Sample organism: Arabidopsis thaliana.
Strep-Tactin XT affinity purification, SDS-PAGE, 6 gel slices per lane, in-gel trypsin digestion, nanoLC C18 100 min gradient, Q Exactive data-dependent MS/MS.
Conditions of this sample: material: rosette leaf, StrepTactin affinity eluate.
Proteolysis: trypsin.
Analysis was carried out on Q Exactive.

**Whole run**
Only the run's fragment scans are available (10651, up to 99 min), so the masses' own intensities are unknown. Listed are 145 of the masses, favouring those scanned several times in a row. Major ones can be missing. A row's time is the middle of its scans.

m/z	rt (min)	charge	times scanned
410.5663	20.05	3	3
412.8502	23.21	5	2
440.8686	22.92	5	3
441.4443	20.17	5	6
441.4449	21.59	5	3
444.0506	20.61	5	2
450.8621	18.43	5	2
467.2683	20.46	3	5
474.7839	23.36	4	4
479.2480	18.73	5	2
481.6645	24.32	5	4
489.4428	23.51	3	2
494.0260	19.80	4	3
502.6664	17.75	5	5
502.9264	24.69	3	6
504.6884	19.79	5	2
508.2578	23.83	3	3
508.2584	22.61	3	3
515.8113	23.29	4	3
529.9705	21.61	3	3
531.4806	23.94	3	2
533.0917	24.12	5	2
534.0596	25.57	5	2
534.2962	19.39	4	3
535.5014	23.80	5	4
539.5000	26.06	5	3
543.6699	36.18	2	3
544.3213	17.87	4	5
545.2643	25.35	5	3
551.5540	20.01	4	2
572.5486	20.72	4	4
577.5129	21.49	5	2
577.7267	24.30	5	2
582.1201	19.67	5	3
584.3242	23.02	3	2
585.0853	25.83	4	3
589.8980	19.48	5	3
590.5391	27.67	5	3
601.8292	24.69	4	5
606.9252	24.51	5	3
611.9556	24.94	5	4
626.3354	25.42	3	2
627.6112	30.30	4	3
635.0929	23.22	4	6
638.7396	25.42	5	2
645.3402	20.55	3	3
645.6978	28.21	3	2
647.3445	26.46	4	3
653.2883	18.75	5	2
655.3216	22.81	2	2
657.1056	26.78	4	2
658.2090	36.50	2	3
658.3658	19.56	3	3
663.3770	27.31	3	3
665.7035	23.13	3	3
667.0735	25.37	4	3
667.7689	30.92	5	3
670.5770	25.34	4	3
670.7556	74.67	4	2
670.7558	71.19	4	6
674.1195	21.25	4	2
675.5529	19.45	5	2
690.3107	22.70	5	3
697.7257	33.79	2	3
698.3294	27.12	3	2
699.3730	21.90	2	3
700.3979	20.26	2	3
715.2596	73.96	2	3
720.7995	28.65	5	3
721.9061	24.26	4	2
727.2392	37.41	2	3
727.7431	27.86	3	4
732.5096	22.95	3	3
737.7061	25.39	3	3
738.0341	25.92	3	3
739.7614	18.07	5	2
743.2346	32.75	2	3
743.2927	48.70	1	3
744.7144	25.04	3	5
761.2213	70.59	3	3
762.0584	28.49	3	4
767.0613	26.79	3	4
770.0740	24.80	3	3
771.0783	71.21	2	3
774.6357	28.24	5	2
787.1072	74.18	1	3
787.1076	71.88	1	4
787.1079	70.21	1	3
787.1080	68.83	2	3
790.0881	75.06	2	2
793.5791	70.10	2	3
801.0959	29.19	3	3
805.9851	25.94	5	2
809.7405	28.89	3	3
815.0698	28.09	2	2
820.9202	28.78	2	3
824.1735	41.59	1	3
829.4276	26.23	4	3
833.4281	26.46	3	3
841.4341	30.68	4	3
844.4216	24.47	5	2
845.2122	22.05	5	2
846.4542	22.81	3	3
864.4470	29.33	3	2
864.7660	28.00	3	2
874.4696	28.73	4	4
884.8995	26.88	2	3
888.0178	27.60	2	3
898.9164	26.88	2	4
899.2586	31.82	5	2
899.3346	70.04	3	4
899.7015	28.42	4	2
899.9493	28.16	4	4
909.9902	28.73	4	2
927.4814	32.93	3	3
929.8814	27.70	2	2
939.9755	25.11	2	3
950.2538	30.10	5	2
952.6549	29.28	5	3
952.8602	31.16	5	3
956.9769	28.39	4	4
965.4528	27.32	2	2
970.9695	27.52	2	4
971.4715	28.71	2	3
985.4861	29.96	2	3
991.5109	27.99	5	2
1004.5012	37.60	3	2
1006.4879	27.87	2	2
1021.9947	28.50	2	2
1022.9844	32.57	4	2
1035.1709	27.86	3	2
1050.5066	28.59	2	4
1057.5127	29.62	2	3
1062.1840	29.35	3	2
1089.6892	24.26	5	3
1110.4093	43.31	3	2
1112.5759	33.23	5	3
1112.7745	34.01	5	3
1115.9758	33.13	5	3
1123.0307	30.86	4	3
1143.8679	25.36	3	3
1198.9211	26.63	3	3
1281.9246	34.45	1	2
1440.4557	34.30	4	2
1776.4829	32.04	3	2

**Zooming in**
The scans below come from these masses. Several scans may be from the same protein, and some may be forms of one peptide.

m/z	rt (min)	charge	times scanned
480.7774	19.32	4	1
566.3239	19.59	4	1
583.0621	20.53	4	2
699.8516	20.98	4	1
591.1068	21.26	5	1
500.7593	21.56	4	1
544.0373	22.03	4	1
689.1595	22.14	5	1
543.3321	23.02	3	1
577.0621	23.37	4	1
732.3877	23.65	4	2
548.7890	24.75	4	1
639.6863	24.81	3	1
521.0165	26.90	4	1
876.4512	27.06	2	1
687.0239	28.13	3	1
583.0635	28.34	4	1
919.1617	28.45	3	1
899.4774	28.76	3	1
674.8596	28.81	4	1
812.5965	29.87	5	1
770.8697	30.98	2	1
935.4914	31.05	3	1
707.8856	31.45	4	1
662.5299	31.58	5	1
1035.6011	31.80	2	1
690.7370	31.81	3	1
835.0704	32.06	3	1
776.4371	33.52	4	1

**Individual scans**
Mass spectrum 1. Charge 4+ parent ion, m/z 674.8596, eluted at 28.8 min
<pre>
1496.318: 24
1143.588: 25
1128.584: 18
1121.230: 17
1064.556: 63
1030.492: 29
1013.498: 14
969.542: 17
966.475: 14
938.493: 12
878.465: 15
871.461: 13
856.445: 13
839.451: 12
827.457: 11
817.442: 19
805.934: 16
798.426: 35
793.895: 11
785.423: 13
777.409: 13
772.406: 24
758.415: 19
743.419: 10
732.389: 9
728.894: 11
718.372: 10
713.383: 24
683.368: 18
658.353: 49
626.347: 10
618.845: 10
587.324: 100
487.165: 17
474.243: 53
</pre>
Call: IVLEMAGVENALGKQLGSNNALNNAR, 0.90
From: Small ribosomal subunit protein uS5c (rps5, P93014)
Peak identities: 474.243 [y4+], 587.324 [y5+], 658.353 [y6+], 772.406 [y7+], 1030.492 [y10+], 1143.588 [y11+], 728.894 [y14++], 785.423 [y15++], 713.383 [b14++], 777.409 [b15++]

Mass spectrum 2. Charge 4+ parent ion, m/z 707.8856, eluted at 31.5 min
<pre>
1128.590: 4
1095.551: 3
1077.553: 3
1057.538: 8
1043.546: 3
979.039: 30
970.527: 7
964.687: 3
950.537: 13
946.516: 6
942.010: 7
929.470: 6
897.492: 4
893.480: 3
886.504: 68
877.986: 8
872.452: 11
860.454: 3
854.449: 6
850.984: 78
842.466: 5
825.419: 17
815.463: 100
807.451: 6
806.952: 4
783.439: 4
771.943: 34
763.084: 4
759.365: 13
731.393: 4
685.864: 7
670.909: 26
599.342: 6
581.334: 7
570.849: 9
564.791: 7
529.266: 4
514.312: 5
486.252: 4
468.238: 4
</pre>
Call: SPISTIC[Carbamidomethyl]LGQAASMASLLLAAGAKGQRR, 0.90
From: ATP-dependent Clp protease proteolytic subunit 2, mitochondrial (CLPP2, Q9FN42)
Peak identities: 514.312 [y10++], 570.849 [y11++], 670.909 [y13++], 771.943 [y15++], 815.463 [y16++], 850.984 [y17++], 886.504 [y18++], 950.537 [y19++], 979.039 [y20++], 486.252 [b5+], 599.342 [b6+], 759.365 [b7+], 872.452 [b8+], 929.470 [b9+], 1057.538 [b10+], 1128.590 [b11+], 897.492 [y9-NH3+], 806.952 [y16-NH3++], 842.466 [y17-NH3++], 877.986 [y18-NH3++], 942.010 [y19-NH3++], 970.527 [y20-NH3++], 468.238 [b5-H2O+], 581.334 [b6-H2O+], 854.449 [b8-H2O+], 807.451 [y16-NH3++ M+1]

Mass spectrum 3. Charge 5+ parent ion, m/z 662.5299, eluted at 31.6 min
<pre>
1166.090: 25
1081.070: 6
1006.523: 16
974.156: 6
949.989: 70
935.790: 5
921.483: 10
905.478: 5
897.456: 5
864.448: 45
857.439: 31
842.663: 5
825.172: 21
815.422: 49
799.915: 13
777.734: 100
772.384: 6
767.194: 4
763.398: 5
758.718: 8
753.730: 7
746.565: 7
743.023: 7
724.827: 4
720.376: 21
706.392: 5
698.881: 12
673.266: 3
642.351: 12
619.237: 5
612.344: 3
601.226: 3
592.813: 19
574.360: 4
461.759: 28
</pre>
Call: SGMIDDVFIGDFLGKDSDIVFDYRQKATR, 0.99
From: Ribulose bisphosphate carboxylase/oxygenase activase, chloroplastic (At1g73110, A0A5S9WTY3)
Peak identities: 461.759 [y7++], 592.813 [y9++], 642.351 [y10++], 698.881 [y11++], 799.915 [y13++], 857.439 [y14++], 921.483 [y15++], 949.989 [y16++], 1006.523 [y17++], 720.376 [y18+++], 758.718 [y19+++], 1166.090 [y20++], 777.734 [y20+++], 815.422 [y21+++], 864.448 [y22+++], 897.456 [y23+++], 974.156 [y25+++], 619.237 [b6+], 905.478 [y7-NH3+], 601.226 [b6-H2O+]

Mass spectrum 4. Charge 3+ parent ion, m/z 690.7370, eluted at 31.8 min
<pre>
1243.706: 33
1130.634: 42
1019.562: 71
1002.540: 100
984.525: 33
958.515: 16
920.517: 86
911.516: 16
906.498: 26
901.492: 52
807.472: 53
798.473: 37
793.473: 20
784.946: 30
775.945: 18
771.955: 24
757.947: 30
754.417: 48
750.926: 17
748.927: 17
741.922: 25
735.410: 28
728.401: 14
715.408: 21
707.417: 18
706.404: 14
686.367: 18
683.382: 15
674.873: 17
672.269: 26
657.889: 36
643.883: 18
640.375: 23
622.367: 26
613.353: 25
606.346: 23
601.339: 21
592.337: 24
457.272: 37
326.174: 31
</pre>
Call: ELRQLNFTKIVSLAPEVL, 0.99
From: Large ribosomal subunit protein uL14c (rpl14, P56792)
Peak identities: 457.272 [y4+], 640.375 [b5+], 754.417 [b6+], 901.492 [b7+], 1002.540 [b8+], 1130.634 [b9+], 1243.706 [b10+], 622.367 [b10++], 715.408 [b12++], 771.955 [b13++], 807.472 [b14++], 920.517 [b16++], 707.417 [y13-NH3++], 984.525 [b8-H2O+], 613.353 [b10-H2O++], 706.404 [b12-H2O++], 798.473 [b14-H2O++], 911.516 [b16-H2O++], 326.174 [internal-PEV]

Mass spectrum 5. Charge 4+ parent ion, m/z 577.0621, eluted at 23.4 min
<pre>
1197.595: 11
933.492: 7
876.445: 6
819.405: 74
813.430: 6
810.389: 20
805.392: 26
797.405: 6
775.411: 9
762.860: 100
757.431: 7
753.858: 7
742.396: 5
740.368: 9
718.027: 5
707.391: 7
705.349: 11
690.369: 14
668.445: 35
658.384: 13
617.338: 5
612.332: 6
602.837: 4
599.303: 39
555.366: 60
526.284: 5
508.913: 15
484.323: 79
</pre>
Call: SKRGNFKDTYPDDLLAPVLR, 0.90
From: 3-ketoacyl-CoA thiolase 2, peroxisomal (PED1, Q56WD9)
Peak identities: 484.323 [y4+], 555.366 [y5+], 668.445 [y6+], 690.369 [b6+], 933.492 [b8+], 1197.595 [b10+], 599.303 [b10++], 705.349 [b12++], 762.860 [b13++], 508.913 [b13+++], 819.405 [b14++], 753.858 [b13-H2O++], 810.389 [b14-H2O++]

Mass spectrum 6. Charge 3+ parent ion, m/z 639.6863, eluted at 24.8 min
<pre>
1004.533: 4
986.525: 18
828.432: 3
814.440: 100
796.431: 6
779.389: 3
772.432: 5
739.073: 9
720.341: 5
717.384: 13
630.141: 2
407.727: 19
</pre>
Call: not identified

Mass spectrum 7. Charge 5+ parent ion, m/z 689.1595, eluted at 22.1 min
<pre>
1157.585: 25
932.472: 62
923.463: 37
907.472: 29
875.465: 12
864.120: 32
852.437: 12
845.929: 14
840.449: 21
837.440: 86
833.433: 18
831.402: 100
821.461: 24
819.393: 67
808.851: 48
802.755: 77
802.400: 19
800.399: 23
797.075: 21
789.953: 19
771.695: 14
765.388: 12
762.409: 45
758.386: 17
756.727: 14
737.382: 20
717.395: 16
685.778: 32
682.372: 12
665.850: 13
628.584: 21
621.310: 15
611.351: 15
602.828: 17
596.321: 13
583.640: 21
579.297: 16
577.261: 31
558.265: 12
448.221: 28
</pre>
Call: LTGHVNTEALPSRNVSHLKTEPQLELEWDK, 0.90
From: Single-stranded DNA-binding protein WHY2, mitochondrial (WHY2, Q8VYF7)
Peak identities: 448.221 [y3+], 577.261 [y4+], 819.393 [y6+], 932.472 [y7+], 1157.585 [y9+], 579.297 [y9++], 758.386 [y12++], 802.755 [y20+++], 840.449 [y21+++], 864.120 [y22+++], 852.437 [b8+], 923.463 [b9+], 907.472 [b17++], 762.409 [b21+++], 837.440 [b23+++], 737.382 [b14-NH3++]

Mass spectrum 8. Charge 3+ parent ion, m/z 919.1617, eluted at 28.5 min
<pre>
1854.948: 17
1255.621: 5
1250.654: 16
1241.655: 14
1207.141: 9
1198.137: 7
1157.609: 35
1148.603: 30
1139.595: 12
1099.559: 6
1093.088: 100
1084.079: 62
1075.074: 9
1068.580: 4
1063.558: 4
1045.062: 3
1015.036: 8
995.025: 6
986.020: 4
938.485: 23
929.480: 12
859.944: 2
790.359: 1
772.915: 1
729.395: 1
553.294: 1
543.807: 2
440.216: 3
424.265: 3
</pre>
Call: AALSVEPVLPSFTEIDSGNLRIDRR, 0.90
From: Single-stranded DNA-binding protein WHY2, mitochondrial (WHY2, Q8VYF7)
Peak identities: 543.807 [y9++], 772.915 [y13++], 938.485 [y16++], 995.025 [y17++], 1093.088 [y19++], 1157.609 [y20++], 1207.141 [y21++], 1250.654 [y22++], 929.480 [y16-H2O++], 986.020 [y17-H2O++], 1084.079 [y19-H2O++], 1148.603 [y20-H2O++], 1198.137 [y21-H2O++], 1241.655 [y22-H2O++], 553.294 [b6-H2O+]

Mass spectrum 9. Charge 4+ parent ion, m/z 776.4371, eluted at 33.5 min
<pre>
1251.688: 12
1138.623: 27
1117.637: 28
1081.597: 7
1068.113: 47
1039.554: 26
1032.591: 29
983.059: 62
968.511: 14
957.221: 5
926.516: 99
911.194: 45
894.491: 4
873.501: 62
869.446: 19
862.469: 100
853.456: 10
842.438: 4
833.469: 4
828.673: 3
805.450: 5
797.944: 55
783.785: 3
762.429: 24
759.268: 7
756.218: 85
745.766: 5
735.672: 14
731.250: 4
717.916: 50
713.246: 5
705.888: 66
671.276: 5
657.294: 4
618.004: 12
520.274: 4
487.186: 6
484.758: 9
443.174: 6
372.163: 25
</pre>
Call: YAHIGDVIVAVIKEAIPNTPLERSEVIR, 0.90
From: Large ribosomal subunit protein uL14c (rpl14, P56792)
Peak identities: 705.888 [y12++], 762.429 [y13++], 797.944 [y14++], 862.469 [y15++], 926.516 [y16++], 618.004 [y16+++], 983.059 [y17++], 1032.591 [y18++], 1068.113 [y19++], 1117.637 [y20++], 873.501 [y24+++], 911.194 [y25+++], 717.916 [y26++++], 735.672 [y27++++], 372.163 [b3+], 657.294 [b6+], 869.446 [b8+], 968.511 [b9+], 484.758 [b9++], 1039.554 [b10+], 520.274 [b10++], 1138.623 [b11+], 1251.688 [b12+], 1081.597 [y9-NH3+], 853.456 [y15-H2O++]

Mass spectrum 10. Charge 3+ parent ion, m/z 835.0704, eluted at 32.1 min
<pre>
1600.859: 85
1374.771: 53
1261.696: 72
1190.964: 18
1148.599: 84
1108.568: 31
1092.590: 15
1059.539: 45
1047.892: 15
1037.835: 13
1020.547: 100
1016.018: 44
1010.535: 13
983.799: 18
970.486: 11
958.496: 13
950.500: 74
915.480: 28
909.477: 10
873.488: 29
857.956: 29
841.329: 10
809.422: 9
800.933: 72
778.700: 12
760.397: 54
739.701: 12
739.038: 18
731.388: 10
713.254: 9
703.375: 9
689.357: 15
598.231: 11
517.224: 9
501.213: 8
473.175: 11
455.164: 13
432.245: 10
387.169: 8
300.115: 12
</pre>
Call: [Acetyl]-MDPSMANNPELLQFLAQEKER, 0.99
From: Mitochondrial import inner membrane translocase subunit TIM8 (TIM8, Q9XGY4)
Peak identities: 689.357 [y5+], 760.397 [y6+], 873.488 [y7+], 1020.547 [y8+], 1148.599 [y9+], 1261.696 [y10+], 1374.771 [y11+], 1600.859 [y13+], 800.933 [y13++], 857.956 [y14++], 950.500 [y16++], 1016.018 [y17++], 1059.539 [y18++], 473.175 [b4+], 455.164 [b4-H2O+], 387.169 [internal-PSMA], 501.213 [internal-PSMAN]

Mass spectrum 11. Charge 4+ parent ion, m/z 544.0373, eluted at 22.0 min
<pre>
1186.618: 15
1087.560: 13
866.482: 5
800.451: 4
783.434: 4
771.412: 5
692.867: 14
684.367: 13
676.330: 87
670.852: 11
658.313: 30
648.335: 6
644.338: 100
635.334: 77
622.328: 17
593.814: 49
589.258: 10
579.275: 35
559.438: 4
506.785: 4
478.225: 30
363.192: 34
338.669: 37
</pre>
Call: SGMKIGRIEDVTPIPTDSTR, 0.90
From: Small ribosomal subunit protein uS11z (RPS14A, Q9SIH0) (or a close relative)
Peak identities: 363.192 [y3+], 478.225 [y4+], 579.275 [y5+], 676.330 [y6+], 338.669 [y6++], 1087.560 [b10+], 1186.618 [b11+], 593.814 [b11++], 644.338 [b12++], 692.867 [b13++], 658.313 [y6-H2O+], 771.412 [y7-H2O+], 635.334 [b12-H2O++]

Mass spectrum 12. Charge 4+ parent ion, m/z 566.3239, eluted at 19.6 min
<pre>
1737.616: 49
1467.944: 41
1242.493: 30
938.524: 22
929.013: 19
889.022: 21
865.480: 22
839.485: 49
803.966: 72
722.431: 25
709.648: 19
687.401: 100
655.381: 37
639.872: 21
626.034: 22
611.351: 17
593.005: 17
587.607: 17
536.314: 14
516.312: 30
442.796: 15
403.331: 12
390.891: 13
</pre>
Call: TTPSVVAYTKSKDRLVGQIAK, 0.90
From: Heat shock 70 kDa protein 7, chloroplastic (HSP70-7, Q9LTX9)
Peak identities: 516.312 [y5+], 442.796 [y8++], 722.431 [y13++], 803.966 [y14++], 536.314 [y14+++], 839.485 [y15++], 889.022 [y16++], 593.005 [y16+++], 626.034 [y17+++], 687.401 [y19+++], 865.480 [b16-NH3++]

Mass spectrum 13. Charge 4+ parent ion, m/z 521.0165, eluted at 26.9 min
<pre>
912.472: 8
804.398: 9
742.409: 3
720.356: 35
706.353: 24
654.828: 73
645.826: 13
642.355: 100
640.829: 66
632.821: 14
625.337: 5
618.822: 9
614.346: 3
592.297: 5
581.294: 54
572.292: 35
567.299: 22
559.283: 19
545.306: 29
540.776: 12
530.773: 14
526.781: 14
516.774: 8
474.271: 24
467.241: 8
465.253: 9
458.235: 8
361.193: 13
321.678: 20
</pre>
Call: IDRRGSLMMTFMPAIGER, 0.90
From: Single-stranded DNA-binding protein WHY2, mitochondrial (WHY2, Q8VYF7)
Peak identities: 474.271 [y4+], 545.306 [y5+], 642.355 [y6+], 321.678 [y6++], 465.253 [b8++], 530.773 [b9++], 581.294 [b10++], 654.828 [b11++], 720.356 [b12++], 804.398 [b14++], 625.337 [y6-NH3+], 912.472 [b8-NH3+], 572.292 [b10-H2O++], 645.826 [b11-H2O++]

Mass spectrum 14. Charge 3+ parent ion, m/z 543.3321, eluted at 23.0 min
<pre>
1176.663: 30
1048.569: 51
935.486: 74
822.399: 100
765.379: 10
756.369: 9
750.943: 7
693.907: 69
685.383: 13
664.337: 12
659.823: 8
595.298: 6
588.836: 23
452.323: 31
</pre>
Call: KLPLKILGTGELSMK, 0.99
From: Large ribosomal subunit protein uL15c (RPL15, P25873)
Peak identities: 664.337 [y6+], 765.379 [y7+], 822.399 [y8+], 935.486 [y9+], 1048.569 [y10+], 1176.663 [y11+], 588.836 [y11++], 693.907 [y13++], 452.323 [b4+]

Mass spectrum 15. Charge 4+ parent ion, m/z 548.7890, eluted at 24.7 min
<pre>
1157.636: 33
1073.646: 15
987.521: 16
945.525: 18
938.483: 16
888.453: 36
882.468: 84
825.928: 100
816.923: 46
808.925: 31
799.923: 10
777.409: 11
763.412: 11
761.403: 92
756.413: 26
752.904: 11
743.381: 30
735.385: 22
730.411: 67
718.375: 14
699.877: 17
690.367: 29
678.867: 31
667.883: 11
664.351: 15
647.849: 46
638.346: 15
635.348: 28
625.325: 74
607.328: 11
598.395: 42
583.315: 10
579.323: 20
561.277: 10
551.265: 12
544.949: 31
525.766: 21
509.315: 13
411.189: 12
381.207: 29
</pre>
Call: TGAAQIEGGIHGLVSYEKKSF, 0.99
From: Inosine-5'-monophosphate dehydrogenase 2 (At1g16350, Q9SA34)
Peak identities: 381.207 [y3+], 509.315 [y4+], 638.346 [y5+], 888.453 [y7+], 987.521 [y8+], 1157.636 [y10+], 579.323 [y10++], 647.849 [y11++], 761.403 [y14++], 825.928 [y15++], 882.468 [y16++], 752.904 [y14-NH3++], 816.923 [y15-H2O++]

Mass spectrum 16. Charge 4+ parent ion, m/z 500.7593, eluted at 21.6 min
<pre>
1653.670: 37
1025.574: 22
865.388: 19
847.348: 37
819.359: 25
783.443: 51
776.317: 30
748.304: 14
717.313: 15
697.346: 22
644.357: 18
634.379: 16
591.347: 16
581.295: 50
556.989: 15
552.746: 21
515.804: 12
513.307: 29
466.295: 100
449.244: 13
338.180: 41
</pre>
Call: [Gln->pyro-Glu]-QC[Carbamidomethyl]FRSNAKEIGFIKYR, 0.90
From: Small ribosomal subunit protein uS14z/uS14y/uS14x (RPS29A, Q680P8)
Peak identities: 338.180 [y2+], 783.443 [y6+], 1025.574 [y8+], 776.317 [b6+], 847.348 [b7+], 552.746 [b9++], 449.244 [y3-NH3+], 819.359 [a7+]

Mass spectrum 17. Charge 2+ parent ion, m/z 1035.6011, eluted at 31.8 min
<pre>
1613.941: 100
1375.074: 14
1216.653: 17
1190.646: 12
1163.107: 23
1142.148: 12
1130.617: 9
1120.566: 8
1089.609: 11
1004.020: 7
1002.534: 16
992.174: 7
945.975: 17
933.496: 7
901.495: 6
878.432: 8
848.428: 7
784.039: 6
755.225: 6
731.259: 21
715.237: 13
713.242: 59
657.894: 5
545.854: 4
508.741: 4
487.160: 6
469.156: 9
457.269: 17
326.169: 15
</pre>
The same neutral mass as scan 4, at another charge and at about the same time. The peaks in common include scan 4's b7+, b8+, b9+ and y4+.
Call: ELRQLNFTKIVSLAPEVL, 0.60
From: Large ribosomal subunit protein uL14c (rpl14, P56792), if the peptide is right
Peak identities: 457.269 [y4+], 901.495 [b7+], 1002.534 [b8+], 1130.617 [b9+], 1613.941 [b14+], 326.169 [internal-PEV]

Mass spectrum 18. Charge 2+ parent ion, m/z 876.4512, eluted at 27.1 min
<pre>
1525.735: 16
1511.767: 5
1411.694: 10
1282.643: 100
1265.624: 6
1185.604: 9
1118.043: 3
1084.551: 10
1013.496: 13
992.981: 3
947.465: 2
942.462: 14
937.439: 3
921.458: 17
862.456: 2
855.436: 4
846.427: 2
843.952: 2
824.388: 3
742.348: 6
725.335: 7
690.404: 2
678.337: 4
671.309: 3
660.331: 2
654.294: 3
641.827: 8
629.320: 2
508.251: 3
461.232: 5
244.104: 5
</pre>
Call: IINEPTAASLAYGFER, 0.99
From: Heat shock 70 kDa protein 7, chloroplastic (HSP70-7, Q9LTX9)
Peak identities: 508.251 [y4+], 671.309 [y5+], 742.348 [y6+], 855.436 [y7+], 942.462 [y8+], 1013.496 [y9+], 1084.551 [y10+], 1185.604 [y11+], 1282.643 [y12+], 641.827 [y12++], 1411.694 [y13+], 1525.735 [y14+], 654.294 [y5-NH3+], 725.335 [y6-NH3+], 1265.624 [y12-NH3+]

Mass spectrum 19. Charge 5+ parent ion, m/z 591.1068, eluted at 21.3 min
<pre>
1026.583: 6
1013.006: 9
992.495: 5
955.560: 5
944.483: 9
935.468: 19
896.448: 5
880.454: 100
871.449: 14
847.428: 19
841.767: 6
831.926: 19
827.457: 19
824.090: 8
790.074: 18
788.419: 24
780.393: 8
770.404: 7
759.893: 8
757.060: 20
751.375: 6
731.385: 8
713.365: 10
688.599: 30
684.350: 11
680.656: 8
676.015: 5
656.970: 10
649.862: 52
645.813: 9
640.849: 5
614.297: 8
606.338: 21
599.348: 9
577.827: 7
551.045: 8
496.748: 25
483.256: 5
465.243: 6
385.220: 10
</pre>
Call: SLPNATVMIHQPSGGYSGQAKDITIHTK, 0.99
From: ATP-dependent Clp protease proteolytic subunit 2, mitochondrial (CLPP2, Q9FN42)
Peak identities: 385.220 [y3+], 599.348 [y5+], 827.457 [y7+], 955.560 [y8+], 1026.583 [y9+], 577.827 [y10++], 606.338 [y11++], 649.862 [y12++], 731.385 [y13++], 759.893 [y14++], 788.419 [y15++], 831.926 [y16++], 880.454 [y17++], 944.483 [y18++], 1013.006 [y19++], 713.365 [y20+++], 757.060 [y21+++], 790.074 [y22+++], 847.428 [y24+++], 483.256 [b5+], 640.849 [y12-H2O++], 751.375 [y14-NH3++], 871.449 [y17-H2O++], 935.468 [y18-H2O++], 465.243 [b5-H2O+], 614.297 [internal-PNATVM]

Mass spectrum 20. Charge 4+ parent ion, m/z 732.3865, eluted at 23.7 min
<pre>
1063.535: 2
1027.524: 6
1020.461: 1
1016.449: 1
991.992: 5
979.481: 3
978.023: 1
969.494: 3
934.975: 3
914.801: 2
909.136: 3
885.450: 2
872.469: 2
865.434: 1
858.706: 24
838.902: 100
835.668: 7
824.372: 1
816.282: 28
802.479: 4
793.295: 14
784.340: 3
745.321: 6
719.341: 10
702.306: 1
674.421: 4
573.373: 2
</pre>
Call: ALQNTCLKTWGGRPENVNAAQTTLLAR, 0.90
From: Fructose-bisphosphate aldolase 2, chloroplastic (FBA2, Q944G9)
Peak identities: 573.373 [y5+], 674.421 [y6+], 802.479 [y7+], 914.801 [y25+++], 872.469 [b8+], 885.450 [b16++], 934.975 [b17++], 991.992 [b18++], 1027.524 [b19++]

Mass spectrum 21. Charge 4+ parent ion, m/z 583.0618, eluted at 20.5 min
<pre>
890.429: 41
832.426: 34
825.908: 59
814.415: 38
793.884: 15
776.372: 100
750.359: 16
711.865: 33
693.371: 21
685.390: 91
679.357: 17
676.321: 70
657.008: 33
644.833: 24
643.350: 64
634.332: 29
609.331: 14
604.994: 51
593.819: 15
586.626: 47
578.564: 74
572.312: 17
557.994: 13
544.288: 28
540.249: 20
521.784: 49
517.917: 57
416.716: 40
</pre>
Against scan 11, this peptide measures about 156.10 Da heavier. The peaks in common include scan 11's b11++. Shifted by that mass, divided by the ion's charge: that scan's y4+ to 634.332 (y5+ here), y6+ to 832.426 (y7+ here), y6++ to 416.716 (y7++ here).
Call: SGMKIGRIEDVTPIPTDSTRR, 0.90
From: Small ribosomal subunit protein uS11z (RPS14A, Q9SIH0) (or a close relative)
Peak identities: 634.332 [y5+], 832.426 [y7+], 416.716 [y7++], 521.784 [y9++], 572.312 [y10++], 679.357 [y12++], 604.994 [y16+++], 685.390 [y18+++], 544.288 [b10++], 593.819 [b11++], 814.415 [y7-H2O+], 578.564 [p-H2O++++]

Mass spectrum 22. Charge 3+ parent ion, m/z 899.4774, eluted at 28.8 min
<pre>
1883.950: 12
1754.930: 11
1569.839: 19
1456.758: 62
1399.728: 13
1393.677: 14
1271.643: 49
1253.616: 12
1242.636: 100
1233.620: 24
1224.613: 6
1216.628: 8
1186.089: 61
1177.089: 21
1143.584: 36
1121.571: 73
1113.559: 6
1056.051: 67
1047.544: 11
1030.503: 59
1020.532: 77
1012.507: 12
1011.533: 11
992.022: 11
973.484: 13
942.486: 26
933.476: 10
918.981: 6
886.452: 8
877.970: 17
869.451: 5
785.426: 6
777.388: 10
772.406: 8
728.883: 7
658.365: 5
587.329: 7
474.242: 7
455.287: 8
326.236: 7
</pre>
The same neutral mass as scan 1, at another charge and at about the same time. Shared peaks include that scan's y4+, y5+, y6+, y7+, y10+, y11+, y14++ and y15++.
Call: IVLEMAGVENALGKQLGSNNALNNAR, 0.99
From: Small ribosomal subunit protein uS5c (rps5, P93014)
Peak identities: 474.242 [y4+], 587.329 [y5+], 658.365 [y6+], 772.406 [y7+], 886.452 [y8+], 973.484 [y9+], 1030.503 [y10+], 1143.584 [y11+], 1271.643 [y12+], 1399.728 [y13+], 1456.758 [y14+], 728.883 [y14++], 1569.839 [y15+], 785.426 [y15++], 1754.930 [y17+], 877.970 [y17++], 1883.950 [y18+], 992.022 [y19++], 1020.532 [y20++], 1056.051 [y21++], 1121.571 [y22++], 1186.089 [y23++], 1242.636 [y24++], 455.287 [b4+], 942.486 [b9+], 869.451 [y17-NH3++], 933.476 [y18-H2O++], 1047.544 [y21-NH3++], 1177.089 [y23-H2O++], 1233.620 [y24-H2O++]

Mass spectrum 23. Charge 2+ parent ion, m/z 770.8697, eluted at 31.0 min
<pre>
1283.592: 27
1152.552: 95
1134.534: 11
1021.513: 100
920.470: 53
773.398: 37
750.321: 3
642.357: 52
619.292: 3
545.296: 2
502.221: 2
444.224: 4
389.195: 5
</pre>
Call: GSLMMTFMPAIGER, 0.99
From: Single-stranded DNA-binding protein WHY2, mitochondrial (WHY2, Q8VYF7)
Peak identities: 642.357 [y6+], 773.398 [y7+], 920.470 [y8+], 1021.513 [y9+], 1152.552 [y10+], 1283.592 [y11+], 1134.534 [y10-H2O+], 502.221 [b5-H2O+]

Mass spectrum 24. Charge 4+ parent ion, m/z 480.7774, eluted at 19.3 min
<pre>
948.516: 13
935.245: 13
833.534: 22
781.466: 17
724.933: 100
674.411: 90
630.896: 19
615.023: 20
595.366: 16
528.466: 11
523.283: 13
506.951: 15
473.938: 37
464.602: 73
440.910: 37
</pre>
Call: SVGDLTSADLKGKKVFVR, 0.90
From: Phosphoglycerate kinase 1, chloroplastic (PGK1, Q9LD57)
Peak identities: 833.534 [y7+], 595.366 [y10++], 630.896 [y11++], 674.411 [y12++], 724.933 [y13++], 781.466 [y14++]

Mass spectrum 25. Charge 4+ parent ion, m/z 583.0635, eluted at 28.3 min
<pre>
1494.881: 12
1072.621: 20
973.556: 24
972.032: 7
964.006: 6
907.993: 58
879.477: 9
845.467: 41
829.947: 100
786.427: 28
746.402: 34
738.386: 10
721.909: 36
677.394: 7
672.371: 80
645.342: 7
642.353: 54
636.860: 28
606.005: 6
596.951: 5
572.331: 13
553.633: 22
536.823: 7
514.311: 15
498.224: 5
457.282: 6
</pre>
Call: AAMLQGVSEVAEAVKVTMGPKGR, 0.99
From: Chaperonin CPN60-like 2, mitochondrial (At3g13860, Q93ZM7)
Peak identities: 457.282 [y4+], 514.311 [y5+], 645.342 [y6+], 746.402 [y7+], 845.467 [y8+], 973.556 [y9+], 1072.621 [y10+], 536.823 [y10++], 572.331 [y11++], 636.860 [y12++], 672.371 [y13++], 721.909 [y14++], 786.427 [y15++], 829.947 [y16++], 553.633 [y16+++], 879.477 [y17++], 907.993 [y18++], 972.032 [y19++]

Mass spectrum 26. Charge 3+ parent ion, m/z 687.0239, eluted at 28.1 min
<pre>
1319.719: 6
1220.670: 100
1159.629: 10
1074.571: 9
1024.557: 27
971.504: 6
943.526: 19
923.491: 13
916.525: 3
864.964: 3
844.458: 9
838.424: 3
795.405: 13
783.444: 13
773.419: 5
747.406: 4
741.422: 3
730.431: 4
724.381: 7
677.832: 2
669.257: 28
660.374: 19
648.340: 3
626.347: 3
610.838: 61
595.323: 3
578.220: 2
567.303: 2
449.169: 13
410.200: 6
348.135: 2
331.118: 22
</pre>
Call: TNDYFVVPVTKAEFAVMK, 0.99
From: Single-stranded DNA-binding protein WHY2, mitochondrial (WHY2, Q8VYF7)
Peak identities: 595.323 [y5+], 724.381 [y6+], 795.405 [y7+], 923.491 [y8+], 1024.557 [y9+], 1220.670 [y11+], 610.838 [y11++], 1319.719 [y12+], 660.374 [y12++], 783.444 [y14++], 864.964 [y15++], 626.347 [internal-PVTKAE]

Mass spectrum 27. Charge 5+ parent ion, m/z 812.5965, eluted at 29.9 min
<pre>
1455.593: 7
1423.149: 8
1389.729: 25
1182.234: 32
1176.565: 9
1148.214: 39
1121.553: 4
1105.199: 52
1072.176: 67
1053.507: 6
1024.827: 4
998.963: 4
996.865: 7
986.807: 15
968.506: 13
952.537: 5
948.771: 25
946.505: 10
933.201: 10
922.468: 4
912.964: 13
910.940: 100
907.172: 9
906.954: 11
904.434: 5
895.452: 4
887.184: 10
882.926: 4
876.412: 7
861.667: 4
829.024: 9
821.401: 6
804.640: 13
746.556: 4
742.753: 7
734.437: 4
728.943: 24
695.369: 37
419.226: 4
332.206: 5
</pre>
Call: FALSPTEVGSLISMGSKDSSEFFHDPSMKSSNAGQVRK, 0.60
From: Single-stranded DNA-binding protein WHY2, mitochondrial (WHY2, Q8VYF7), if the peptide is right
Peak identities: 946.505 [y9+], 1389.729 [y13+], 695.369 [y13++], 821.401 [y15++], 948.771 [y26+++], 1072.176 [y30+++], 1105.199 [y31+++], 1148.214 [y32+++], 419.226 [b4+], 910.940 [b18++], 1053.507 [b21-H2O++]

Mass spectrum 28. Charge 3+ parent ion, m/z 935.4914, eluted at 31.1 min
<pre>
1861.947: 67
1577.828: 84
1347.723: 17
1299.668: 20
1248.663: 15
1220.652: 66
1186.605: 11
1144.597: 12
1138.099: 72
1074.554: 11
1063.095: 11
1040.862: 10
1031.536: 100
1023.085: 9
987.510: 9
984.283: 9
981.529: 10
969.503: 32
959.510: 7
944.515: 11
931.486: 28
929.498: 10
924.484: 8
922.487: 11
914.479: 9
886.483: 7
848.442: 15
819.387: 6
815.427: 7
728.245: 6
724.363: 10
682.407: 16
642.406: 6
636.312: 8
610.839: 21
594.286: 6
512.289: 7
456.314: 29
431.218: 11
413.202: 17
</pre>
Call: SLETVNVTVGQVTEVDKDTFWPIVK, 0.90
From: Thioredoxin F2, chloroplastic (At5g16400, Q9XFH9)
Peak identities: 456.314 [y4+], 642.406 [y5+], 1248.663 [y10+], 1347.723 [y11+], 1577.828 [y13+], 1861.947 [y16+], 931.486 [y16++], 1031.536 [y18++], 1138.099 [y20++], 431.218 [b4+], 922.487 [y16-H2O++], 413.202 [b4-H2O+], 929.498 [p-H2O+++]

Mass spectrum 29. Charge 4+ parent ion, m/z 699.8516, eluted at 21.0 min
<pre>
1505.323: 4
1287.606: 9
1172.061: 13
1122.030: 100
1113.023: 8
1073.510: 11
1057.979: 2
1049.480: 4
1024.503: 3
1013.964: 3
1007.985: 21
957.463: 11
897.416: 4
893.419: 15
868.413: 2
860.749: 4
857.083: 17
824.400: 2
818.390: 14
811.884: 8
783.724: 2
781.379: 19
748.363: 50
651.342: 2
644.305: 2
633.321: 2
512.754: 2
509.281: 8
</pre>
Call: NIVQVPMTKYSTFPHRSEGDYGAAK, 0.90
From: Small ribosomal subunit protein uS5c (rps5, P93014)
Peak identities: 509.281 [y5+], 1287.606 [y12+], 644.305 [y12++], 811.884 [y15++], 893.419 [y16++], 957.463 [y17++], 1007.985 [y18++], 1073.510 [y19++], 1122.030 [y20++], 748.363 [y20+++], 781.379 [y21+++], 857.083 [y23+++], 1113.023 [y20-H2O++]

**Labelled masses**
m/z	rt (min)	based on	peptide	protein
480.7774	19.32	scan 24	SVGDLTSADLKGKKVFVR	PGK1
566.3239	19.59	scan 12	TTPSVVAYTKSKDRLVGQIAK	HSP70-7
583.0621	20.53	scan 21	SGMKIGRIEDVTPIPTDSTRR	RPS14A (or a close relative)
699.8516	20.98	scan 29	NIVQVPMTKYSTFPHRSEGDYGAAK	rps5
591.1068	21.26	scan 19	SLPNATVMIHQPSGGYSGQAKDITIHTK	CLPP2
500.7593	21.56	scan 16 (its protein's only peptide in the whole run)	[Gln->pyro-Glu]-QC[Carbamidomethyl]FRSNAKEIGFIKYR	RPS29A (rests on one peptide)
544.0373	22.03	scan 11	SGMKIGRIEDVTPIPTDSTR	RPS14A (or a close relative)
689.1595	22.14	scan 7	LTGHVNTEALPSRNVSHLKTEPQLELEWDK	WHY2
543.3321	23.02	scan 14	KLPLKILGTGELSMK	RPL15
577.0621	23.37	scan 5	SKRGNFKDTYPDDLLAPVLR	PED1
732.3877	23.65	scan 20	ALQNTCLKTWGGRPENVNAAQTTLLAR	FBA2
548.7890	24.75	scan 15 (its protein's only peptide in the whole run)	TGAAQIEGGIHGLVSYEKKSF	At1g16350 (rests on one peptide)
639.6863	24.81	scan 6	unknown	-
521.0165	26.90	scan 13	IDRRGSLMMTFMPAIGER	WHY2
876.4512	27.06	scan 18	IINEPTAASLAYGFER	HSP70-7
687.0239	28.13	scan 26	TNDYFVVPVTKAEFAVMK	WHY2
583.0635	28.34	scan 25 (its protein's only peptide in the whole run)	AAMLQGVSEVAEAVKVTMGPKGR	At3g13860 (rests on one peptide)
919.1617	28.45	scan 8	AALSVEPVLPSFTEIDSGNLRIDRR	WHY2
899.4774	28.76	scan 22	IVLEMAGVENALGKQLGSNNALNNAR	rps5
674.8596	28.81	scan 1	IVLEMAGVENALGKQLGSNNALNNAR	rps5
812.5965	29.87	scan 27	FALSPTEVGSLISMGSKDSSEFFHDPSMKSSNAGQVRK (uncertain)	WHY2, if the peptide is right
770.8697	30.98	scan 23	GSLMMTFMPAIGER	WHY2
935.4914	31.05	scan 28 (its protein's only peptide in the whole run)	SLETVNVTVGQVTEVDKDTFWPIVK	At5g16400 (rests on one peptide)
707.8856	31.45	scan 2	SPISTIC[Carbamidomethyl]LGQAASMASLLLAAGAKGQRR	CLPP2
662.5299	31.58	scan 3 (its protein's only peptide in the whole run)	SGMIDDVFIGDFLGKDSDIVFDYRQKATR	Ribulose bisphosphate carboxylase/oxygenase activase, chloroplastic (A0A5S9WTY3) (rests on one peptide)
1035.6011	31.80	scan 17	ELRQLNFTKIVSLAPEVL (uncertain)	rpl14, if the peptide is right
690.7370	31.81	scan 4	ELRQLNFTKIVSLAPEVL	rpl14
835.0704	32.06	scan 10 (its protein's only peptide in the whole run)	[Acetyl]-MDPSMANNPELLQFLAQEKER	TIM8 (rests on one peptide)
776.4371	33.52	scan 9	YAHIGDVIVAVIKEAIPNTPLERSEVIR	rpl14

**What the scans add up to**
- Scans 1, 22 and 29: 2 peptides of Small ribosomal subunit protein uS5c (rps5, P93014). These scans cover residues 206-230 and 250-275 of its 303 residues.
- Scans 2 and 19: 2 peptides of ATP-dependent Clp protease proteolytic subunit 2, mitochondrial (CLPP2, Q9FN42). These scans cover residues 115-170 of its 241 residues.
- Scans 4 and 9: 2 peptides of Large ribosomal subunit protein uL14c (rpl14, P56792). These scans cover residues 32-59 and 105-122 of its 122 residues. Scan 17 may belong here too.
- Scans 7, 8, 13, 23 and 26: 5 peptides of Single-stranded DNA-binding protein WHY2, mitochondrial (WHY2, Q8VYF7). These scans cover residues 65-103, 176-193 and 209-238 of its 238 residues. Scan 27 may belong here too.
- Scans 11 and 21: 2 peptides of Small ribosomal subunit protein uS11z (RPS14A, Q9SIH0). These scans cover residues 121-141 of its 150 residues. Each could also come from a close relative.
- Scans 12 and 18: 2 peptides of Heat shock 70 kDa protein 7, chloroplastic (HSP70-7, Q9LTX9). These scans cover residues 111-131 and 244-259 of its 718 residues.